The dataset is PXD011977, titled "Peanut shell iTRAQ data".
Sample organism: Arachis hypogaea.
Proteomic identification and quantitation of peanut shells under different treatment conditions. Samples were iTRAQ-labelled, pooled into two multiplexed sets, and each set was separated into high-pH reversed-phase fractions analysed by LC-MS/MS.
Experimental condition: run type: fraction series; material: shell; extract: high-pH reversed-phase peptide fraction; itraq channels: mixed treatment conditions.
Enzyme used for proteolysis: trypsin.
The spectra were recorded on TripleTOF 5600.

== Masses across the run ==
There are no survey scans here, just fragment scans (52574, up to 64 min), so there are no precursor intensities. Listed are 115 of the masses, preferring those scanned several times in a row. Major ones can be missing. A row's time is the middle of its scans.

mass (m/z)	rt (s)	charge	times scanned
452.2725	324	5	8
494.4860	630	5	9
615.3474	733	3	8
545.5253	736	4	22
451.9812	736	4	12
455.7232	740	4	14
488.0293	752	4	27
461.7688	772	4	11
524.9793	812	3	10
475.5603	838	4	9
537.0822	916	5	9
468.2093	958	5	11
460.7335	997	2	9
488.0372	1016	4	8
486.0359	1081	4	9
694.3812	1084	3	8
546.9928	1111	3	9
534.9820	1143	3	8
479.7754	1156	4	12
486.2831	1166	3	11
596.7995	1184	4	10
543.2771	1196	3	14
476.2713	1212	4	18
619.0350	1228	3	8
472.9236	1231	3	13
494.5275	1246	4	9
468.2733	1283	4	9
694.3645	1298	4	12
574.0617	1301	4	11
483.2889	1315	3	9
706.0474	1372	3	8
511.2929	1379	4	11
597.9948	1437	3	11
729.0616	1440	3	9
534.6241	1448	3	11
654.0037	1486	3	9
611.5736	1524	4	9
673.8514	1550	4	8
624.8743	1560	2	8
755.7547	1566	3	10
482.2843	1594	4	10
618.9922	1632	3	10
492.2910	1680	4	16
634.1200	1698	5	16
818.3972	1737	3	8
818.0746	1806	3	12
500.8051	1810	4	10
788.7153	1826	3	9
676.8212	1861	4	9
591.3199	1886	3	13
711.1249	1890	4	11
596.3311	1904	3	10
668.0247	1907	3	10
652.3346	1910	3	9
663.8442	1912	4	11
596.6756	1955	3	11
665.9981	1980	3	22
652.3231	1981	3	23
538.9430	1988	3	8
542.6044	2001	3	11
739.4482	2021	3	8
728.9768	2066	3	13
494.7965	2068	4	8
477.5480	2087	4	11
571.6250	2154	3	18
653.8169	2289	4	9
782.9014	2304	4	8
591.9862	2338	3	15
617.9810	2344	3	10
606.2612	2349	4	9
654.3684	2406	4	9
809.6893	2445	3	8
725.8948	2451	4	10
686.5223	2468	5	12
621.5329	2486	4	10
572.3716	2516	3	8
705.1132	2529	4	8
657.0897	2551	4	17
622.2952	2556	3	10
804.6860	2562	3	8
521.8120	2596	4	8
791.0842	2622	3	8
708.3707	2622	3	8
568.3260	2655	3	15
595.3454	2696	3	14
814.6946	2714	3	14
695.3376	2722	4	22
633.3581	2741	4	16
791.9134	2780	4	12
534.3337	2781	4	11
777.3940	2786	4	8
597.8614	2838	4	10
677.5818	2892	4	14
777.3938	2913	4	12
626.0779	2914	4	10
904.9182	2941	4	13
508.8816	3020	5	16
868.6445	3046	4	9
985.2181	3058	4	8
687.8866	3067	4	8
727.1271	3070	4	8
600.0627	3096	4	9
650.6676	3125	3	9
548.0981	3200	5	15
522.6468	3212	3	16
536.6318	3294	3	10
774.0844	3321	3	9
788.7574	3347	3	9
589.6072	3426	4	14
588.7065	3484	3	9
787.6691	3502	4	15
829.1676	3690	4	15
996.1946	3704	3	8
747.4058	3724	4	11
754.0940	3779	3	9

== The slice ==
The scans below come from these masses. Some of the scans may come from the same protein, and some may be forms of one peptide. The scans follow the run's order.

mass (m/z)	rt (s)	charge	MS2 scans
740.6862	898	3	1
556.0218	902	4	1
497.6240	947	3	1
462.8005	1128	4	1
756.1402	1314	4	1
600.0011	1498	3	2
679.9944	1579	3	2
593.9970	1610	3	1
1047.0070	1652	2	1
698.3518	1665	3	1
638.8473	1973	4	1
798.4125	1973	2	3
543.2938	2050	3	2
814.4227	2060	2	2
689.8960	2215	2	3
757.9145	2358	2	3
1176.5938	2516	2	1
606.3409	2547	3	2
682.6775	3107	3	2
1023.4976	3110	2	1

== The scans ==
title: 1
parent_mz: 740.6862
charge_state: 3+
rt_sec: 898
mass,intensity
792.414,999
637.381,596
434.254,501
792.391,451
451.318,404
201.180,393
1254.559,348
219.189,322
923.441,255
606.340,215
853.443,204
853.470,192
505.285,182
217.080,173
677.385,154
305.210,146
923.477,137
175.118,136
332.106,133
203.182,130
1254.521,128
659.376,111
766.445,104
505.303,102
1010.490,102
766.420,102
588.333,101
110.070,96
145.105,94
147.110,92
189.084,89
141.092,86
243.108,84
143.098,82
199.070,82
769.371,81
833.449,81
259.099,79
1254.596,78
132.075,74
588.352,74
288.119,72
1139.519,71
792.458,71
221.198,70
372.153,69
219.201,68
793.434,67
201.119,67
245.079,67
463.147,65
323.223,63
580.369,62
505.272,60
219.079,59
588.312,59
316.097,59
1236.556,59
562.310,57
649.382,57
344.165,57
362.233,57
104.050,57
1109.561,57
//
Top hit: [+304.2054]-EATADMSEDLSEGEK[+304.2054]
Confidence in the match: 99%
Other contenders: none close
From: Sucrose-phosphate synthase (Ahy_A01g001265, A0A445EMT6)
Labelled peaks: 104.050: imm. M, 199.070: int(SE-18), 217.080: int(SE), 219.079: int(MS), 288.119: int(TAD), 305.210: intact tag, 332.106: int(SED), 434.254: b1, 451.318: y1, 463.147: int(DMSE), 505.285: b2, 580.369: y2, 588.333: b3-18, 606.340: b3, 637.381: y3, 649.382: a4, 659.376: b4-18, 677.385: b4, 766.420: y4, 792.414: b5, 853.470: y5, 923.441: b6, 1010.490: b7, 1139.519: b8, 1236.556: b9-18, 1254.559: b9

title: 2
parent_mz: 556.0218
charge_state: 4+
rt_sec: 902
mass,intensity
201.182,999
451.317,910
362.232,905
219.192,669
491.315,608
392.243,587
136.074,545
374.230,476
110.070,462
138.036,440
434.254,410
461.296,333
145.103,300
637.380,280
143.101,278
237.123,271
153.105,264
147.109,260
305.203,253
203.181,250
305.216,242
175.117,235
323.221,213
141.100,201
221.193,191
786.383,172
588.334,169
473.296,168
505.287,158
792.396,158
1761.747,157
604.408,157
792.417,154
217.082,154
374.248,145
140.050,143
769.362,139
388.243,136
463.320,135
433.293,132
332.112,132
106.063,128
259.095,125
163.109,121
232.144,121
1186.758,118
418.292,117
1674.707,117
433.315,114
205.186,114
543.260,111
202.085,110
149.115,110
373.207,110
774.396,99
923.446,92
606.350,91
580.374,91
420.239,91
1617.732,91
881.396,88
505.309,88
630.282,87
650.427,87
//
Top hit: [+304.2054]-EATADMSEDLSEGEK[+304.2054] with an M+1 precursor
Confidence in the match: 99%
Other contenders: none close
From: Sucrose-phosphate synthase (Ahy_A01g001265, A0A445EMT6)
Labelled peaks: 434.254: b1, 451.317: y1, 505.287: b2, 588.334: b3-18, 606.350: b3, 637.380: y3, 774.396: b5-18, 792.396: b5, 923.446: b6

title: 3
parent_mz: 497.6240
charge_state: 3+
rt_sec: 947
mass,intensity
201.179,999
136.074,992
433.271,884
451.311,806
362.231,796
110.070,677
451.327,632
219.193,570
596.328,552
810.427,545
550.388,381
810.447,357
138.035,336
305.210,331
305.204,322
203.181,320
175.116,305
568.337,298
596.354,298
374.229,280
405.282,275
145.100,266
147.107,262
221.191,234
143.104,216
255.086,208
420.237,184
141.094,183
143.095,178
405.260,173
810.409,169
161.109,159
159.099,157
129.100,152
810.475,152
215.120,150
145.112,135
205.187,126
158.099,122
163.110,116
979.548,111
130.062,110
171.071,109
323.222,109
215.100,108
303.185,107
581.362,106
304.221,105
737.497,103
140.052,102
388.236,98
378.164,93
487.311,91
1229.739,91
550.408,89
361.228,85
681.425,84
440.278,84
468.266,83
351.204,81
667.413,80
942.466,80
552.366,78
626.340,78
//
Top hit: [+304.2054]-GAYVDMVK[+304.2054]
Confidence in the match: 99%
Other contenders: none close
From: Chaperonin CPN60-like 2 (Ahy_A09g046152, A0A445BNZ5)
Labelled peaks: 136.074: imm. Y, 305.210: intact tag, 362.231: b1, 378.164: int(YVD), 405.282: a2, 433.271: b2, 451.311: y1, 550.388: y2, 568.337: a3, 596.328: b3, 681.425: y3, 810.427: b5

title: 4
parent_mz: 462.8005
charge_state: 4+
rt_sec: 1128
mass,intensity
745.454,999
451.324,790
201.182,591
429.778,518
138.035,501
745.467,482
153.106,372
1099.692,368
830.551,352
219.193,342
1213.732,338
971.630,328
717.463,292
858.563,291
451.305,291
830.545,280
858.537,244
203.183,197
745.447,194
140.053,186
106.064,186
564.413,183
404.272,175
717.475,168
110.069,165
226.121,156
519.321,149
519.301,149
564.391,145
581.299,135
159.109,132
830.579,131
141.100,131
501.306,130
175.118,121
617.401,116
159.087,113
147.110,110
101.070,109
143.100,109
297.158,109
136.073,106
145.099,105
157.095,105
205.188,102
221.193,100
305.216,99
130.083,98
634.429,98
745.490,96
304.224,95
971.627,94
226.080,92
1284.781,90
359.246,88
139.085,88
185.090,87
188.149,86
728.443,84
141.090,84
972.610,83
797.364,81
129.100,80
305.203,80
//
Top hit: [+304.2054]-RGVQIIQNALK[+304.2054]
Confidence in the match: 99%
Other contenders: none close
From: Chaperonin CPN60-like 2 (Ahy_A09g046152, A0A445BNZ5)
Labelled peaks: 101.070: imm. Q, 429.778: b5^2, 451.324: y1, 501.306: b2-17, 564.391: y2, 617.401: b3, 728.443: b4-17, 745.467: b4, 830.551: a5, 858.537: b5, 971.630: b6, 1099.692: b7, 1213.732: b8, 1284.781: b9

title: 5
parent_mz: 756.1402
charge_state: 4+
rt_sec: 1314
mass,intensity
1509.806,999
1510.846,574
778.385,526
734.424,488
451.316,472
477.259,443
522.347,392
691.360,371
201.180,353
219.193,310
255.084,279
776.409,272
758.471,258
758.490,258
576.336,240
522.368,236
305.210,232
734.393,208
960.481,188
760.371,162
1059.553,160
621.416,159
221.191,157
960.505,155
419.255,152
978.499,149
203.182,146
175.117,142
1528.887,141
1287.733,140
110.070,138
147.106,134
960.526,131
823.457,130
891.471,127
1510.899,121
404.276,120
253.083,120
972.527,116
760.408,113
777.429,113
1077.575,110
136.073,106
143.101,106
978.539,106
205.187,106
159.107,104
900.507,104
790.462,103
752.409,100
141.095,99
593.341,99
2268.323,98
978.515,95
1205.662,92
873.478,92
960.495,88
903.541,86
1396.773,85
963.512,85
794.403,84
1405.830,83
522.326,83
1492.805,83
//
Top hit: [+304.2054]-GDVN[+0.9840]SISVGSGTNIQDNSLVHVAK[+304.2054] with an M+1 precursor
Confidence in the match: 80%
Other contenders: something unlisted (confidence 20%)
From: Gamma carbonic anhydrase 1 (Ahy_B06g086132, A0A444YWV3), if the peptide is right
Labelled peaks: 110.070: imm. H, 305.210: intact tag, 451.316: y1, 477.259: b2, 522.347: y2, 576.336: b3, 621.416: y3, 691.360: b4, 758.490: y4, 760.371: b5-18, 777.429: y20^3, 778.385: b5, 873.478: b6-18, 891.471: b6, 900.507: y14^2, 960.495: b7-18, 963.512: y16-18^2, 972.527: y16^2, 978.499: b7, 1059.553: b8-18, 1077.575: b8, 1396.773: y10-18, 1510.846: y11-17

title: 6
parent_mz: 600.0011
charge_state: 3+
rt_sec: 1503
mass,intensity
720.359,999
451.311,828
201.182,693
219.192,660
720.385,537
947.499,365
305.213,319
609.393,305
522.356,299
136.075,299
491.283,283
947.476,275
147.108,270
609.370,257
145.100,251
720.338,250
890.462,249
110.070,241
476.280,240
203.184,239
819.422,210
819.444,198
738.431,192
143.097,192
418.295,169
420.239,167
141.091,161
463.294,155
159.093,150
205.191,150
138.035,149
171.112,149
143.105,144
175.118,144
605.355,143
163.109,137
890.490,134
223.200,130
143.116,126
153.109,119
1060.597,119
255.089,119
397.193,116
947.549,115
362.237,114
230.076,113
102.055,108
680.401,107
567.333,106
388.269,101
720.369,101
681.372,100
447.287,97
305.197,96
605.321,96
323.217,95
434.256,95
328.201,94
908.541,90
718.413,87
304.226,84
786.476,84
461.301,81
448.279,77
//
Top hit: [+304.2054]-WNDVAGLESAK[+304.2054]
Confidence in the match: 99%
Other contenders: none close
From: Vesicle-fusing ATPase (Ahy_A03g017016, A0A445E4Z5)
Labelled peaks: 102.055: imm. E, 159.093: imm. W, 305.197: y3^2, 305.213: intact tag, 451.311: y1, 463.294: a1, 491.283: b1, 522.356: y2, 609.393: y3, 720.359: b3, 738.431: y4, 819.422: b4, 890.462: b5, 908.541: y6, 947.499: b6

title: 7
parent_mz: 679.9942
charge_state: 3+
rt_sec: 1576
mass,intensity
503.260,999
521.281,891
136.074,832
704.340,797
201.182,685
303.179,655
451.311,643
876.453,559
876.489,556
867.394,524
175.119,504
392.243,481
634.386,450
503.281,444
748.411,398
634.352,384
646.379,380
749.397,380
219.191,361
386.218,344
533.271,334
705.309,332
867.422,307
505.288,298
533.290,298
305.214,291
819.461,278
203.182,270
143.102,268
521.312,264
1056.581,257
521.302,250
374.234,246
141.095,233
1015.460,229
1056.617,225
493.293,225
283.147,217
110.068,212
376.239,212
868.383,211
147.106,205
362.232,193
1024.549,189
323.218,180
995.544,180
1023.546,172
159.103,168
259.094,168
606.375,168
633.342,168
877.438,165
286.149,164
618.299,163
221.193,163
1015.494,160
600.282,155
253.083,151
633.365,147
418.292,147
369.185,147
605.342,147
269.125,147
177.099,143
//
Top hit: [+304.2054]-SEINAGFFYSNAEQR with an M+1 precursor
Confidence in the match: 50%
Other contenders: [+304.2054]-SEINAGFFYSN[+0.9840]AEQR (confidence 30%); something unlisted (confidence 20%)
A deamidated peptide is hard to tell from a heavier isotope of the unmodified one.
From: T-complex protein 1 subunit zeta (Ahy_A04g017088, A0A445D9Y2)
Labelled peaks, taking the likeliest candidate: 136.074: imm. Y, 175.119: y1, 286.149: y2-17, 303.179: y2, 305.214: intact tag, 392.243: b1, 493.293: a2, 503.260: y4, 503.281: b2-18, 521.281: b2, 600.282: y5-17, 606.375: a3, 704.340: y6, 748.411: b4, 819.461: b5, 867.394: y7, 876.489: b6, 995.544: a7, 1023.546: b7, 1024.549: b7 iso1

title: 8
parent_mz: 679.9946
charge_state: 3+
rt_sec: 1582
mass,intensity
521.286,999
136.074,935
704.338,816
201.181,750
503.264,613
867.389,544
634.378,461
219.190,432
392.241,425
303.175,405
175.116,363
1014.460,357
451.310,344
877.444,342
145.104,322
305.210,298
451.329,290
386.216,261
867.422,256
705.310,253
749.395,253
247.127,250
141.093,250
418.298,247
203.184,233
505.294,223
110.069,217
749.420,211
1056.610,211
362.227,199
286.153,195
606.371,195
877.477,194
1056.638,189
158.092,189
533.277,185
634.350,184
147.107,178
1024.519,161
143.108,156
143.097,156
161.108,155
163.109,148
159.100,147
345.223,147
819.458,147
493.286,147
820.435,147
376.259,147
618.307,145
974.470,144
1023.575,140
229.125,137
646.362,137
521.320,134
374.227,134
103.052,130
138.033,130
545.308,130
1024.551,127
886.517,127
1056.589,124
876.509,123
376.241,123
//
Top hit: [+304.2054]-SEIN[+0.9840]AGFFYSNAEQR
Confidence in the match: 99%
Other contenders: none close
From: T-complex protein 1 subunit zeta (Ahy_A04g017088, A0A445D9Y2)
Labelled peaks: 136.074: imm. Y, 158.092: y1-17, 175.116: y1, 286.153: y2-17, 303.175: y2, 305.210: intact tag, 392.241: b1, 493.286: a2, 503.264: y4, 521.286: b2, 606.371: a3, 634.378: b3, 704.338: y6, 749.395: b4, 820.435: b5, 867.389: y7, 877.444: b6, 1014.460: y8, 1024.519: b7

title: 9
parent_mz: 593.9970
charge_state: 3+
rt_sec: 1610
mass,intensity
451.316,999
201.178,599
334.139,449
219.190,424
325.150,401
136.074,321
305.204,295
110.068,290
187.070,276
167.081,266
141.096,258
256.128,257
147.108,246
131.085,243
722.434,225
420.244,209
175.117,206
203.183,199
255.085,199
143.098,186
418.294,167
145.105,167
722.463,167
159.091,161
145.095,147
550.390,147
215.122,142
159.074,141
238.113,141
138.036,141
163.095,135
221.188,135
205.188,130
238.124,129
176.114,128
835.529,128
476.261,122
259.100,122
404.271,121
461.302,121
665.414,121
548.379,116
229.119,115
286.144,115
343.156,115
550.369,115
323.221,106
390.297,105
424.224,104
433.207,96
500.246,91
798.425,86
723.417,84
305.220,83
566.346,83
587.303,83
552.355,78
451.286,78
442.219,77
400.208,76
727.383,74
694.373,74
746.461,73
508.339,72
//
Top hit: DAFVAPSASVIGDVK[+304.2054]
Confidence in the match: 99%
Other contenders: none close
From: Gamma carbonic anhydrase 1 (Ahy_B06g086132, A0A444YWV3)
Labelled peaks: 159.074: a2, 187.070: b2, 256.128: int(APS), 334.139: b3, 433.207: b4, 451.316: y1, 550.390: y2, 665.414: y3, 722.434: y4, 835.529: y5

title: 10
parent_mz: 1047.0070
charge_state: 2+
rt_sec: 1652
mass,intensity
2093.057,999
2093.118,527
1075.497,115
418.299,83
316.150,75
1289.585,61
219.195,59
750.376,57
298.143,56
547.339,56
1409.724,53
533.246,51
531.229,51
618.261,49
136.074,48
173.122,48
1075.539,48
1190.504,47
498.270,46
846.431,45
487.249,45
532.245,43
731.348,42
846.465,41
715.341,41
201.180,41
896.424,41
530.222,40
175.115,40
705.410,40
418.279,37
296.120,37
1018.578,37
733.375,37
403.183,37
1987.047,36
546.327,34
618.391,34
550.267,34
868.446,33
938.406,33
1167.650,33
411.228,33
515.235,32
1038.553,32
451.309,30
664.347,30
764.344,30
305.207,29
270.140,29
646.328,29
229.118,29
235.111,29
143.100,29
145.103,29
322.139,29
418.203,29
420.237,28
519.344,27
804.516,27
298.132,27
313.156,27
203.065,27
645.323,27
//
Top hit: [+304.2054]-LEASVVDGGDNWSVGQR
Confidence in the match: 90%
Other contenders: none close
From: ABC-type xenobiotic transporter (Ahy_A04g020807, A0A445DIM0)
Labelled peaks: 418.299: b1, 519.344: a2, 547.339: b2, 705.410: b4, 846.431: y7, 1018.578: b7, 1075.497: y10, 1190.504: y11, 1289.585: y12, 2093.057: precursor

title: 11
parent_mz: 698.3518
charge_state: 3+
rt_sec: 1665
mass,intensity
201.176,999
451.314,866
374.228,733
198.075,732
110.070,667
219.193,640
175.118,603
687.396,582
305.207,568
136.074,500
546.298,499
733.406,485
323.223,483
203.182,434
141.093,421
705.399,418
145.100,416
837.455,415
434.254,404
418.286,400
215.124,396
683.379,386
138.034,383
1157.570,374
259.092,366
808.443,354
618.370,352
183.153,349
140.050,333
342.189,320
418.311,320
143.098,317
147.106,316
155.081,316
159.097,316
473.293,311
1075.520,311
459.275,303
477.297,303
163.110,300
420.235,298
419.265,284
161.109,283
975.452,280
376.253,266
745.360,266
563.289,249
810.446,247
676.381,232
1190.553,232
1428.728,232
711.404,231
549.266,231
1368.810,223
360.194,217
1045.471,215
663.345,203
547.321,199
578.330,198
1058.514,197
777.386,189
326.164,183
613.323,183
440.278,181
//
Top hit: [+304.2054]-LEASVVDGGDNWSVGQR
Confidence in the match: 90%
Other contenders: none close
From: ABC-type xenobiotic transporter (Ahy_A04g020807, A0A445DIM0)
Labelled peaks: 175.118: y1, 360.194: y3, 418.286: b1, 459.275: y4, 546.298: y5, 618.370: b3, 687.396: b4-18, 705.399: b4

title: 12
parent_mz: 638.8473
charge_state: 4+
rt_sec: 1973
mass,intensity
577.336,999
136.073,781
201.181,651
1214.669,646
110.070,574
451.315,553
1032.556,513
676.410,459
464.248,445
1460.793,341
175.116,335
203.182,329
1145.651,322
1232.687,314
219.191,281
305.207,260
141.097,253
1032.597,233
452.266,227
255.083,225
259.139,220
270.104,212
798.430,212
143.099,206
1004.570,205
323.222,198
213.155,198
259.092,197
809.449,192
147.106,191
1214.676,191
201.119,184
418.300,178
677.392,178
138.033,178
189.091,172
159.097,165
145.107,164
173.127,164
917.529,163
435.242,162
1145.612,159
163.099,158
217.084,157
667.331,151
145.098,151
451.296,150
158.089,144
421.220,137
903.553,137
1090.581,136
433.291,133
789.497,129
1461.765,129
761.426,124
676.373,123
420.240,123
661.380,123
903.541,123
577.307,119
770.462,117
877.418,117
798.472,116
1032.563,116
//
Top hit: [+304.2054]-RIEAEELSLDSSEIVITSTR
Confidence in the match: 98%
Other contenders: none close
From: Sucrose-phosphate synthase (Ahy_A01g001265, A0A445EMT6)
Labelled peaks: 175.116: y1, 259.139: y2-17, 452.266: b5^2, 464.248: y4, 577.336: y5, 676.410: y6, 789.497: y7, 1004.570: a6, 1032.563: b6, 1145.651: b7, 1214.669: b8-18, 1232.687: b8, 1460.793: b10

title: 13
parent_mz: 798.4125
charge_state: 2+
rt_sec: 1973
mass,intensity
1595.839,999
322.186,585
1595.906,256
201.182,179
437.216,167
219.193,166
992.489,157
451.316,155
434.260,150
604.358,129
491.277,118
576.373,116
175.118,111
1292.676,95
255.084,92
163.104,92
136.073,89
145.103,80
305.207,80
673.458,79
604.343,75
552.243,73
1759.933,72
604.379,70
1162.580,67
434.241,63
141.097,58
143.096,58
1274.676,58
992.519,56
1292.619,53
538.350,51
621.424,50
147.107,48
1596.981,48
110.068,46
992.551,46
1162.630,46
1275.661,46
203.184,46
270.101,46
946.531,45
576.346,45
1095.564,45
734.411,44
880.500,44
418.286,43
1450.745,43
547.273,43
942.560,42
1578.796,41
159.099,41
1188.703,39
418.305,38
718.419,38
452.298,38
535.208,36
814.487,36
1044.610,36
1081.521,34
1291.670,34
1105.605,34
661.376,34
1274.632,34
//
Top hit: [+304.2054]-EGLPLMVN[+0.9840]DFR
Confidence in the match: 99%
Other contenders: none close
From: UDP-glucuronate decarboxylase (Ahy_B02g059179, A0A445AG99)
Labelled peaks: 175.118: y1, 322.186: y2, 434.260: b1, 437.216: y3, 491.277: b2, 535.208: y4-17, 552.243: y4, 576.373: a3, 604.358: b3, 814.487: b5, 992.489: y8, 1044.610: b7, 1162.580: y10, 1274.676: b9, 1595.839: precursor

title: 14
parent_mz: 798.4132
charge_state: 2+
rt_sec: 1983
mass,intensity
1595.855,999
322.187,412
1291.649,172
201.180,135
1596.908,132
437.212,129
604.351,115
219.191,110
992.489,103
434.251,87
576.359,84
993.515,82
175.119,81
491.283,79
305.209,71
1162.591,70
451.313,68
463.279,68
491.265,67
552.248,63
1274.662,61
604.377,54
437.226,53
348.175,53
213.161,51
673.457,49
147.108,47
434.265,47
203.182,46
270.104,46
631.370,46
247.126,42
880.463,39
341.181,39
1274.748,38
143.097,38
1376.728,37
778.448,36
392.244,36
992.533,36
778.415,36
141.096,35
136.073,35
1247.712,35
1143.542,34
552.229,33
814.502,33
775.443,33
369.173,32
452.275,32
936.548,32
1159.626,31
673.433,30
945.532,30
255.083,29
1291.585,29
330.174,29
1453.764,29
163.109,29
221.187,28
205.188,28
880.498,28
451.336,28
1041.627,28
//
Same precursor as scan 13 and at about the same time. The peaks in common include scan 13's b5, b9, y1, y2, y3, y4, y8 and y10.
Top hit: [+304.2054]-EGLPLMVN[+0.9840]DFR
Confidence in the match: 99%
Other contenders: none close
From: UDP-glucuronate decarboxylase (Ahy_B02g059179, A0A445AG99)
Labelled peaks: 175.119: y1, 322.187: y2, 434.251: b1, 437.212: y3, 463.279: a2, 491.283: b2, 552.248: y4, 576.359: a3, 604.351: b3, 814.502: b5, 945.532: b6, 992.489: y8, 1159.626: b8, 1162.591: y10, 1274.662: b9

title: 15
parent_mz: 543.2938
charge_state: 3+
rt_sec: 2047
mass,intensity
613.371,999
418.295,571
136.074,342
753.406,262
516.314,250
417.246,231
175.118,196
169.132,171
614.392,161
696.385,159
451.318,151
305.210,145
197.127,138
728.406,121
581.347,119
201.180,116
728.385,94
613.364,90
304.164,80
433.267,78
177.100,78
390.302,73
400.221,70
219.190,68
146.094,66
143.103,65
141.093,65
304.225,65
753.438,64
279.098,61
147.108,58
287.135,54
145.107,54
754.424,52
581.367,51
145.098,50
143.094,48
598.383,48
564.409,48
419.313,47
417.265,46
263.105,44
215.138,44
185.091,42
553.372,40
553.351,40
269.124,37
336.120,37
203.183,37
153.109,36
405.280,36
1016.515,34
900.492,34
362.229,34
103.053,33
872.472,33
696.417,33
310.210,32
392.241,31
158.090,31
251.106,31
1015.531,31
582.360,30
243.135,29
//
Top hit: [+304.2054]-LYDGFDPVLER
Confidence in the match: 99%
Other contenders: none close
From: Sucrose-phosphate synthase (Ahy_A01g001265, A0A445EMT6)
Labelled peaks: 136.074: imm. Y, 158.090: y1-17, 169.132: int(PV-28), 175.118: y1, 197.127: int(PV), 215.138: int(LE-28), 243.135: int(LE), 279.098: int(YD), 287.135: y2-17, 304.164: y2, 305.210: intact tag, 310.210: int(PVL), 336.120: int(YDG), 390.302: a1, 400.221: y3-17, 417.246: y3, 418.295: b1, 516.314: y4, 553.372: a2, 581.367: b2, 613.364: y5, 696.385: b3, 728.385: y6, 753.406: b4, 900.492: b5

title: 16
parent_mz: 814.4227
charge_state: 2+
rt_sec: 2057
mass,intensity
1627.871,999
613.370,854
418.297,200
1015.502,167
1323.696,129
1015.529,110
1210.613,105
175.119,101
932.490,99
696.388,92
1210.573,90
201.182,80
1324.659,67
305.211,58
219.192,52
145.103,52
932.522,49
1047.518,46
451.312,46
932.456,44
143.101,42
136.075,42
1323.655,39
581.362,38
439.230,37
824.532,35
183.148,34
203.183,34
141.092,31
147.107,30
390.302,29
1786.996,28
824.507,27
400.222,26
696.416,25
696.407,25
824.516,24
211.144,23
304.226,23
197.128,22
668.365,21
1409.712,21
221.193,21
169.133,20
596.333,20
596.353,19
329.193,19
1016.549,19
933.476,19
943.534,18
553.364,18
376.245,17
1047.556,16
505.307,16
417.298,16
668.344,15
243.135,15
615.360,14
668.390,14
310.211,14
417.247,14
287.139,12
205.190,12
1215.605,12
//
Same neutral mass as scan 15, in a different charge state and at about the same time. The peaks in common include scan 15's b1, b2, b3, y1, y3 and y5.
Top hit: [+304.2054]-LYDGFDPVLER
Confidence in the match: 99%
Other contenders: none close
From: Sucrose-phosphate synthase (Ahy_A01g001265, A0A445EMT6)
Labelled peaks: 136.075: imm. Y, 169.133: int(PV-28), 175.119: y1, 197.128: int(PV), 243.135: int(LE), 287.139: y2-17, 305.211: intact tag, 310.211: int(PVL), 390.302: a1, 400.222: y3-17, 417.247: y3, 418.297: b1, 553.364: a2, 581.362: b2, 596.333: y5-17, 613.370: y5, 668.390: a3, 696.388: b3, 932.490: y8, 1015.502: b6, 1047.518: y9, 1210.573: y10, 1627.871: precursor

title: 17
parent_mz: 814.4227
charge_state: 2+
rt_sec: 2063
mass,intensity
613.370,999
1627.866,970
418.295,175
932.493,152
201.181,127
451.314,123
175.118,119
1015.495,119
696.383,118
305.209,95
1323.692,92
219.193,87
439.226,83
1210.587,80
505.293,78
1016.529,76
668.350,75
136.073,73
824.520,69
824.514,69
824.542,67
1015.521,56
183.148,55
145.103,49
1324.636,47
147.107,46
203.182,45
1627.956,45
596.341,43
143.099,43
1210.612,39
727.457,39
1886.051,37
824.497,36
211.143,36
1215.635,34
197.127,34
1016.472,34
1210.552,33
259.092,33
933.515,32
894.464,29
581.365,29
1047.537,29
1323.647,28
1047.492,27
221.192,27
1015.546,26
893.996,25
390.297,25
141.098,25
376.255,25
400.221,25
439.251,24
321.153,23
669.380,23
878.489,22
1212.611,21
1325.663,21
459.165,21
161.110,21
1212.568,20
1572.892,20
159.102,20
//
The same precursor as scan 16 and at about the same time. Recurring here: that scan's b1, b2, b3, b6, y1, y5, y8 and y10.
Top hit: [+304.2054]-LYDGFDPVLER
Confidence in the match: 99%
Other contenders: none close
From: Sucrose-phosphate synthase (Ahy_A01g001265, A0A445EMT6)
Labelled peaks: 136.073: imm. Y, 175.118: y1, 305.209: intact tag, 390.297: a1, 400.221: y3-17, 418.295: b1, 439.251: int(PVLE), 581.365: b2, 596.341: y5-17, 613.370: y5, 696.383: b3, 932.493: y8, 1015.495: b6, 1047.492: y9, 1210.587: y10, 1627.866: precursor

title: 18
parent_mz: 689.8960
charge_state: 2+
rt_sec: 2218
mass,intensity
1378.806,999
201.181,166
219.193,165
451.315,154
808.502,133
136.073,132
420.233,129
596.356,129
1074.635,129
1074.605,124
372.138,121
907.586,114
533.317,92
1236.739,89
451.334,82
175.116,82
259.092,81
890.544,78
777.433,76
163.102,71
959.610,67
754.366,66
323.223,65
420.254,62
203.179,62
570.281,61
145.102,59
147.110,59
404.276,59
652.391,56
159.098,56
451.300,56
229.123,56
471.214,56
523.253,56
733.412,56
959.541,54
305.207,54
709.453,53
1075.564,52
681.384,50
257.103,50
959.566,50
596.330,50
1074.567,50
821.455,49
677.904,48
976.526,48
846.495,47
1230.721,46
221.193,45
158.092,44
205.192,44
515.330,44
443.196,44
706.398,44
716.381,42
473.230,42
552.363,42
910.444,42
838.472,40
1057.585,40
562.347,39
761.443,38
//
Top hit: [+304.2054]-DLIMILNSR
Confidence in the match: 90%
Other contenders: none close
From: CDK5RAP3-like protein (Ahy_A02g007606, A0A445ED64)
Labelled peaks: 158.092: y1-17, 175.116: y1, 420.233: b1, 533.317: b2, 681.384: precursor-17^2, 716.381: y6-17, 733.412: y6, 777.433: b4, 846.495: y7, 890.544: b5, 959.566: y8

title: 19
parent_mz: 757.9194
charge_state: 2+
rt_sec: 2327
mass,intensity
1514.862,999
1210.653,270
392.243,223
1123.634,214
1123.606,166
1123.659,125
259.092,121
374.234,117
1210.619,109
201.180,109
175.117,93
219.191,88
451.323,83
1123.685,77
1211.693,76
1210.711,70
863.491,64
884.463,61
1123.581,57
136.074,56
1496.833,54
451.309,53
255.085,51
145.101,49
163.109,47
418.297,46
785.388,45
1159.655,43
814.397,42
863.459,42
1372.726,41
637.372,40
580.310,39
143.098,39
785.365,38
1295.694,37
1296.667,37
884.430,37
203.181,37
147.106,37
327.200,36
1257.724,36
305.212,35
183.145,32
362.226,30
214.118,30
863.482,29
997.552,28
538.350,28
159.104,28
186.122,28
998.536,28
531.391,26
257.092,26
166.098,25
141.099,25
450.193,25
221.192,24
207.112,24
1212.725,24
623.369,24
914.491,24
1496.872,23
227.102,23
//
Top hit: [+304.2054]-SPLVSFLYER
Confidence in the match: 99%
Other contenders: none close
From: Methyltransferase type 11 domain-containing protein (Ahy_A07g032476, A0A445C6W6)
Labelled peaks: 136.074: imm. Y, 175.117: y1, 305.212: intact tag, 392.243: b1, 450.193: y3-17, 580.310: y4, 814.397: y6, 1123.606: y9, 1211.693: b8

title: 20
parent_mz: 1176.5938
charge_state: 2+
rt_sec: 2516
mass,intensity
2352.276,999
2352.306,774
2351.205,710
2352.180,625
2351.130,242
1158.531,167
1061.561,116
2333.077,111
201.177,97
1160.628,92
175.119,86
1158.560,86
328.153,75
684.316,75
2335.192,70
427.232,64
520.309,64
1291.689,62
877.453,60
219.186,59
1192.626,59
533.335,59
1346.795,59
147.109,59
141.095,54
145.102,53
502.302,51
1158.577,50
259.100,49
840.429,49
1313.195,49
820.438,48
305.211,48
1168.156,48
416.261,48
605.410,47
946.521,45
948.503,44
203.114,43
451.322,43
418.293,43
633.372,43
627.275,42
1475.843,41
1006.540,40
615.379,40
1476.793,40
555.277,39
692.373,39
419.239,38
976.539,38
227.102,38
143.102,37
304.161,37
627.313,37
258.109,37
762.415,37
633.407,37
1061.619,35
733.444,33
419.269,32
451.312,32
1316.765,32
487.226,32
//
Top hit: [+304.2054]-NTIEDESVVLGAGAFEVAAR
Confidence in the match: 90%
Other contenders: none close
From: T-complex protein 1 subunit zeta (Ahy_A04g017088, A0A445D9Y2)
Labelled peaks: 175.119: y1, 305.211: intact tag, 416.261: y4, 502.302: b2-18, 520.309: b2, 615.379: b3-18, 692.373: y6, 762.415: b4, 820.438: y8, 877.453: b5, 948.503: y10, 1061.561: y11, 1160.628: y12, 1291.689: b9

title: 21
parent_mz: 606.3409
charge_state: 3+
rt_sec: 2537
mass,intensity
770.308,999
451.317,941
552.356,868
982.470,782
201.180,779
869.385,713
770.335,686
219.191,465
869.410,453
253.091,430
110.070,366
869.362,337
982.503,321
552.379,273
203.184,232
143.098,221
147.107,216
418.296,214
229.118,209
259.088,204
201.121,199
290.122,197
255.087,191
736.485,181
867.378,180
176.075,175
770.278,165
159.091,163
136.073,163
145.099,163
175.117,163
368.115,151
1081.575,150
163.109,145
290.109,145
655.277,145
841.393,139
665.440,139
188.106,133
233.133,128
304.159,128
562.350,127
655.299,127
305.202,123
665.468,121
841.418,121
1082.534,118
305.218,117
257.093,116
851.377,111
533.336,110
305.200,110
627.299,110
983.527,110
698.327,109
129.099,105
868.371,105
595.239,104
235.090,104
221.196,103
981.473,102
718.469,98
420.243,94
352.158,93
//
Top hit: no peptide assigned

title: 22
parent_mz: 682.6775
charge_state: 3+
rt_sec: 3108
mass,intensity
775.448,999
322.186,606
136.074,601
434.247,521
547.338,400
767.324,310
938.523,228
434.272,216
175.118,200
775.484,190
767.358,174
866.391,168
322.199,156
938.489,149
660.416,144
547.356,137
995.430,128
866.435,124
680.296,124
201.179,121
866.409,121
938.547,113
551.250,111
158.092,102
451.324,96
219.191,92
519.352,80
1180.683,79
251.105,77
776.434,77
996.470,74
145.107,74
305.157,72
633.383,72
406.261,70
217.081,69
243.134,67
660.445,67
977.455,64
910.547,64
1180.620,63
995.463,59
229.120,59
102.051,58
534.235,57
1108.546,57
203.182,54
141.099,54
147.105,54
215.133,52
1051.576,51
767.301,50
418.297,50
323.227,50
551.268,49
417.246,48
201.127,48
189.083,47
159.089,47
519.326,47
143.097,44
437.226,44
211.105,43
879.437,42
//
Top hit: [+304.2054]-ELIDYLEVSENDFR
Confidence in the match: 99%
Other contenders: none close
From: AP-1 complex subunit gamma (Ahy_B05g078275, A0A444Z6Q3)
Labelled peaks: 136.074: imm. Y, 158.092: y1-17, 175.118: y1, 217.081: int(SE), 243.134: int(LE), 305.157: y2-17, 322.186: y2, 406.261: a1, 434.247: b1, 519.352: a2, 534.235: y4-17, 547.338: b2, 551.250: y4, 660.416: b3, 680.296: y5, 767.324: y6, 775.448: b4, 866.391: y7, 938.523: b5, 995.430: y8, 1051.576: b6, 1108.546: y9, 1180.620: b7

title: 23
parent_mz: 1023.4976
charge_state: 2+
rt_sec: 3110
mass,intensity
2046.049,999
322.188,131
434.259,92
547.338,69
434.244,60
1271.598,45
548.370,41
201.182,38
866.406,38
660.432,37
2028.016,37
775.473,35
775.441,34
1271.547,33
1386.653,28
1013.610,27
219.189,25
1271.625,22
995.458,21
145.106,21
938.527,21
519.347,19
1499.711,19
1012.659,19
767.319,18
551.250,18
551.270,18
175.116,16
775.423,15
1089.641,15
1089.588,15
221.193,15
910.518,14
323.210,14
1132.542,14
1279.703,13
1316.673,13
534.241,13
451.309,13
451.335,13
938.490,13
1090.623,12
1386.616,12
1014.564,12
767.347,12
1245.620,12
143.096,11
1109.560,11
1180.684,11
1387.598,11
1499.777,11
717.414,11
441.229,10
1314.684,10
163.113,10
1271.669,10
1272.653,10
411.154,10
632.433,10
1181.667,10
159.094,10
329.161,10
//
Same neutral mass as scan 22, in a different charge state and at about the same time. The peaks in common include scan 22's b3, b4, b5, y1, y2, y4, y6 and y7.
Top hit: [+304.2054]-ELIDYLEVSENDFR
Confidence in the match: 99%
Other contenders: none close
From: AP-1 complex subunit gamma (Ahy_B05g078275, A0A444Z6Q3)
Labelled peaks: 175.116: y1, 322.188: y2, 434.259: b1, 519.347: a2, 534.241: y4-17, 547.338: b2, 551.250: y4, 632.433: a3, 660.432: b3, 767.319: y6, 775.441: b4, 866.406: y7, 910.518: a5, 938.527: b5, 995.458: y8, 1271.598: y10, 1279.703: b8, 1386.616: y11, 1499.711: y12, 2046.049: precursor

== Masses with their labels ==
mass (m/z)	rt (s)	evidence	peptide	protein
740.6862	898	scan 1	[+304.2054]-EATADMSEDLSEGEK[+304.2054]	Sucrose-phosphate synthase (A0A445EMT6)
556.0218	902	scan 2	[+304.2054]-EATADMSEDLSEGEK[+304.2054] with an M+1 precursor	Sucrose-phosphate synthase (A0A445EMT6)
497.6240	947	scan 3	[+304.2054]-GAYVDMVK[+304.2054]	Chaperonin CPN60-like 2 (A0A445BNZ5)
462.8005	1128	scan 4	[+304.2054]-RGVQIIQNALK[+304.2054]	Chaperonin CPN60-like 2 (A0A445BNZ5)
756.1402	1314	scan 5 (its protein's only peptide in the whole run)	[+304.2054]-GDVN[+0.9840]SISVGSGTNIQDNSLVHVAK[+304.2054] with an M+1 precursor (uncertain)	Gamma carbonic anhydrase 1 (A0A444YWV3), if the peptide is right (rests on one peptide)
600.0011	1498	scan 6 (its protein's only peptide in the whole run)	[+304.2054]-WNDVAGLESAK[+304.2054]	Vesicle-fusing ATPase (A0A445E4Z5) (rests on one peptide)
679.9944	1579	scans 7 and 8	[+304.2054]-SEIN[+0.9840]AGFFYSNAEQR	T-complex protein 1 subunit zeta (A0A445D9Y2)
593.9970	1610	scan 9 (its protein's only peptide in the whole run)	DAFVAPSASVIGDVK[+304.2054]	Gamma carbonic anhydrase 1 (A0A444YWV3) (rests on one peptide)
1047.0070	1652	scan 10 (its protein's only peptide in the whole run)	[+304.2054]-LEASVVDGGDNWSVGQR	ABC-type xenobiotic transporter (A0A445DIM0) (rests on one peptide)
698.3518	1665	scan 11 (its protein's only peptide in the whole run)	[+304.2054]-LEASVVDGGDNWSVGQR	ABC-type xenobiotic transporter (A0A445DIM0) (rests on one peptide)
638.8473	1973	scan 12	[+304.2054]-RIEAEELSLDSSEIVITSTR	Sucrose-phosphate synthase (A0A445EMT6)
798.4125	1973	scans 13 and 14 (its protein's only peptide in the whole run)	[+304.2054]-EGLPLMVN[+0.9840]DFR	UDP-glucuronate decarboxylase (A0A445AG99) (rests on one peptide)
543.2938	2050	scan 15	[+304.2054]-LYDGFDPVLER	Sucrose-phosphate synthase (A0A445EMT6)
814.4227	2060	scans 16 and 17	[+304.2054]-LYDGFDPVLER	Sucrose-phosphate synthase (A0A445EMT6)
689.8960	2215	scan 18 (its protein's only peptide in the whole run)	[+304.2054]-DLIMILNSR	CDK5RAP3-like protein (A0A445ED64) (rests on one peptide)
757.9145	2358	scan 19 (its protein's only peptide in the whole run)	[+304.2054]-SPLVSFLYER	Methyltransferase type 11 domain-containing protein (A0A445C6W6) (rests on one peptide)
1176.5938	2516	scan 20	[+304.2054]-NTIEDESVVLGAGAFEVAAR	T-complex protein 1 subunit zeta (A0A445D9Y2)
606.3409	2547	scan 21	unknown	-
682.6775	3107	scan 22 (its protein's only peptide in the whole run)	[+304.2054]-ELIDYLEVSENDFR	AP-1 complex subunit gamma (A0A444Z6Q3) (rests on one peptide)
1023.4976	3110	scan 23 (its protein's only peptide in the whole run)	[+304.2054]-ELIDYLEVSENDFR	AP-1 complex subunit gamma (A0A444Z6Q3) (rests on one peptide)

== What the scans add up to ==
- Scans 1, 2, 12, 15, 16 and 17: 3 peptides of Sucrose-phosphate synthase (Ahy_A01g001265, A0A445EMT6). These scans cover residues 112-126, 367-386 and 395-405 of its 1057 residues.
- Scans 3 and 4: 2 peptides of Chaperonin CPN60-like 2 (Ahy_A09g046152, A0A445BNZ5). These scans cover residues 468-478 and 514-521 of its 574 residues.
- Scans 7, 8 and 20: 2 peptides of T-complex protein 1 subunit zeta (Ahy_A04g017088, A0A445D9Y2). These scans cover residues 245-259 and 403-422 of its 565 residues.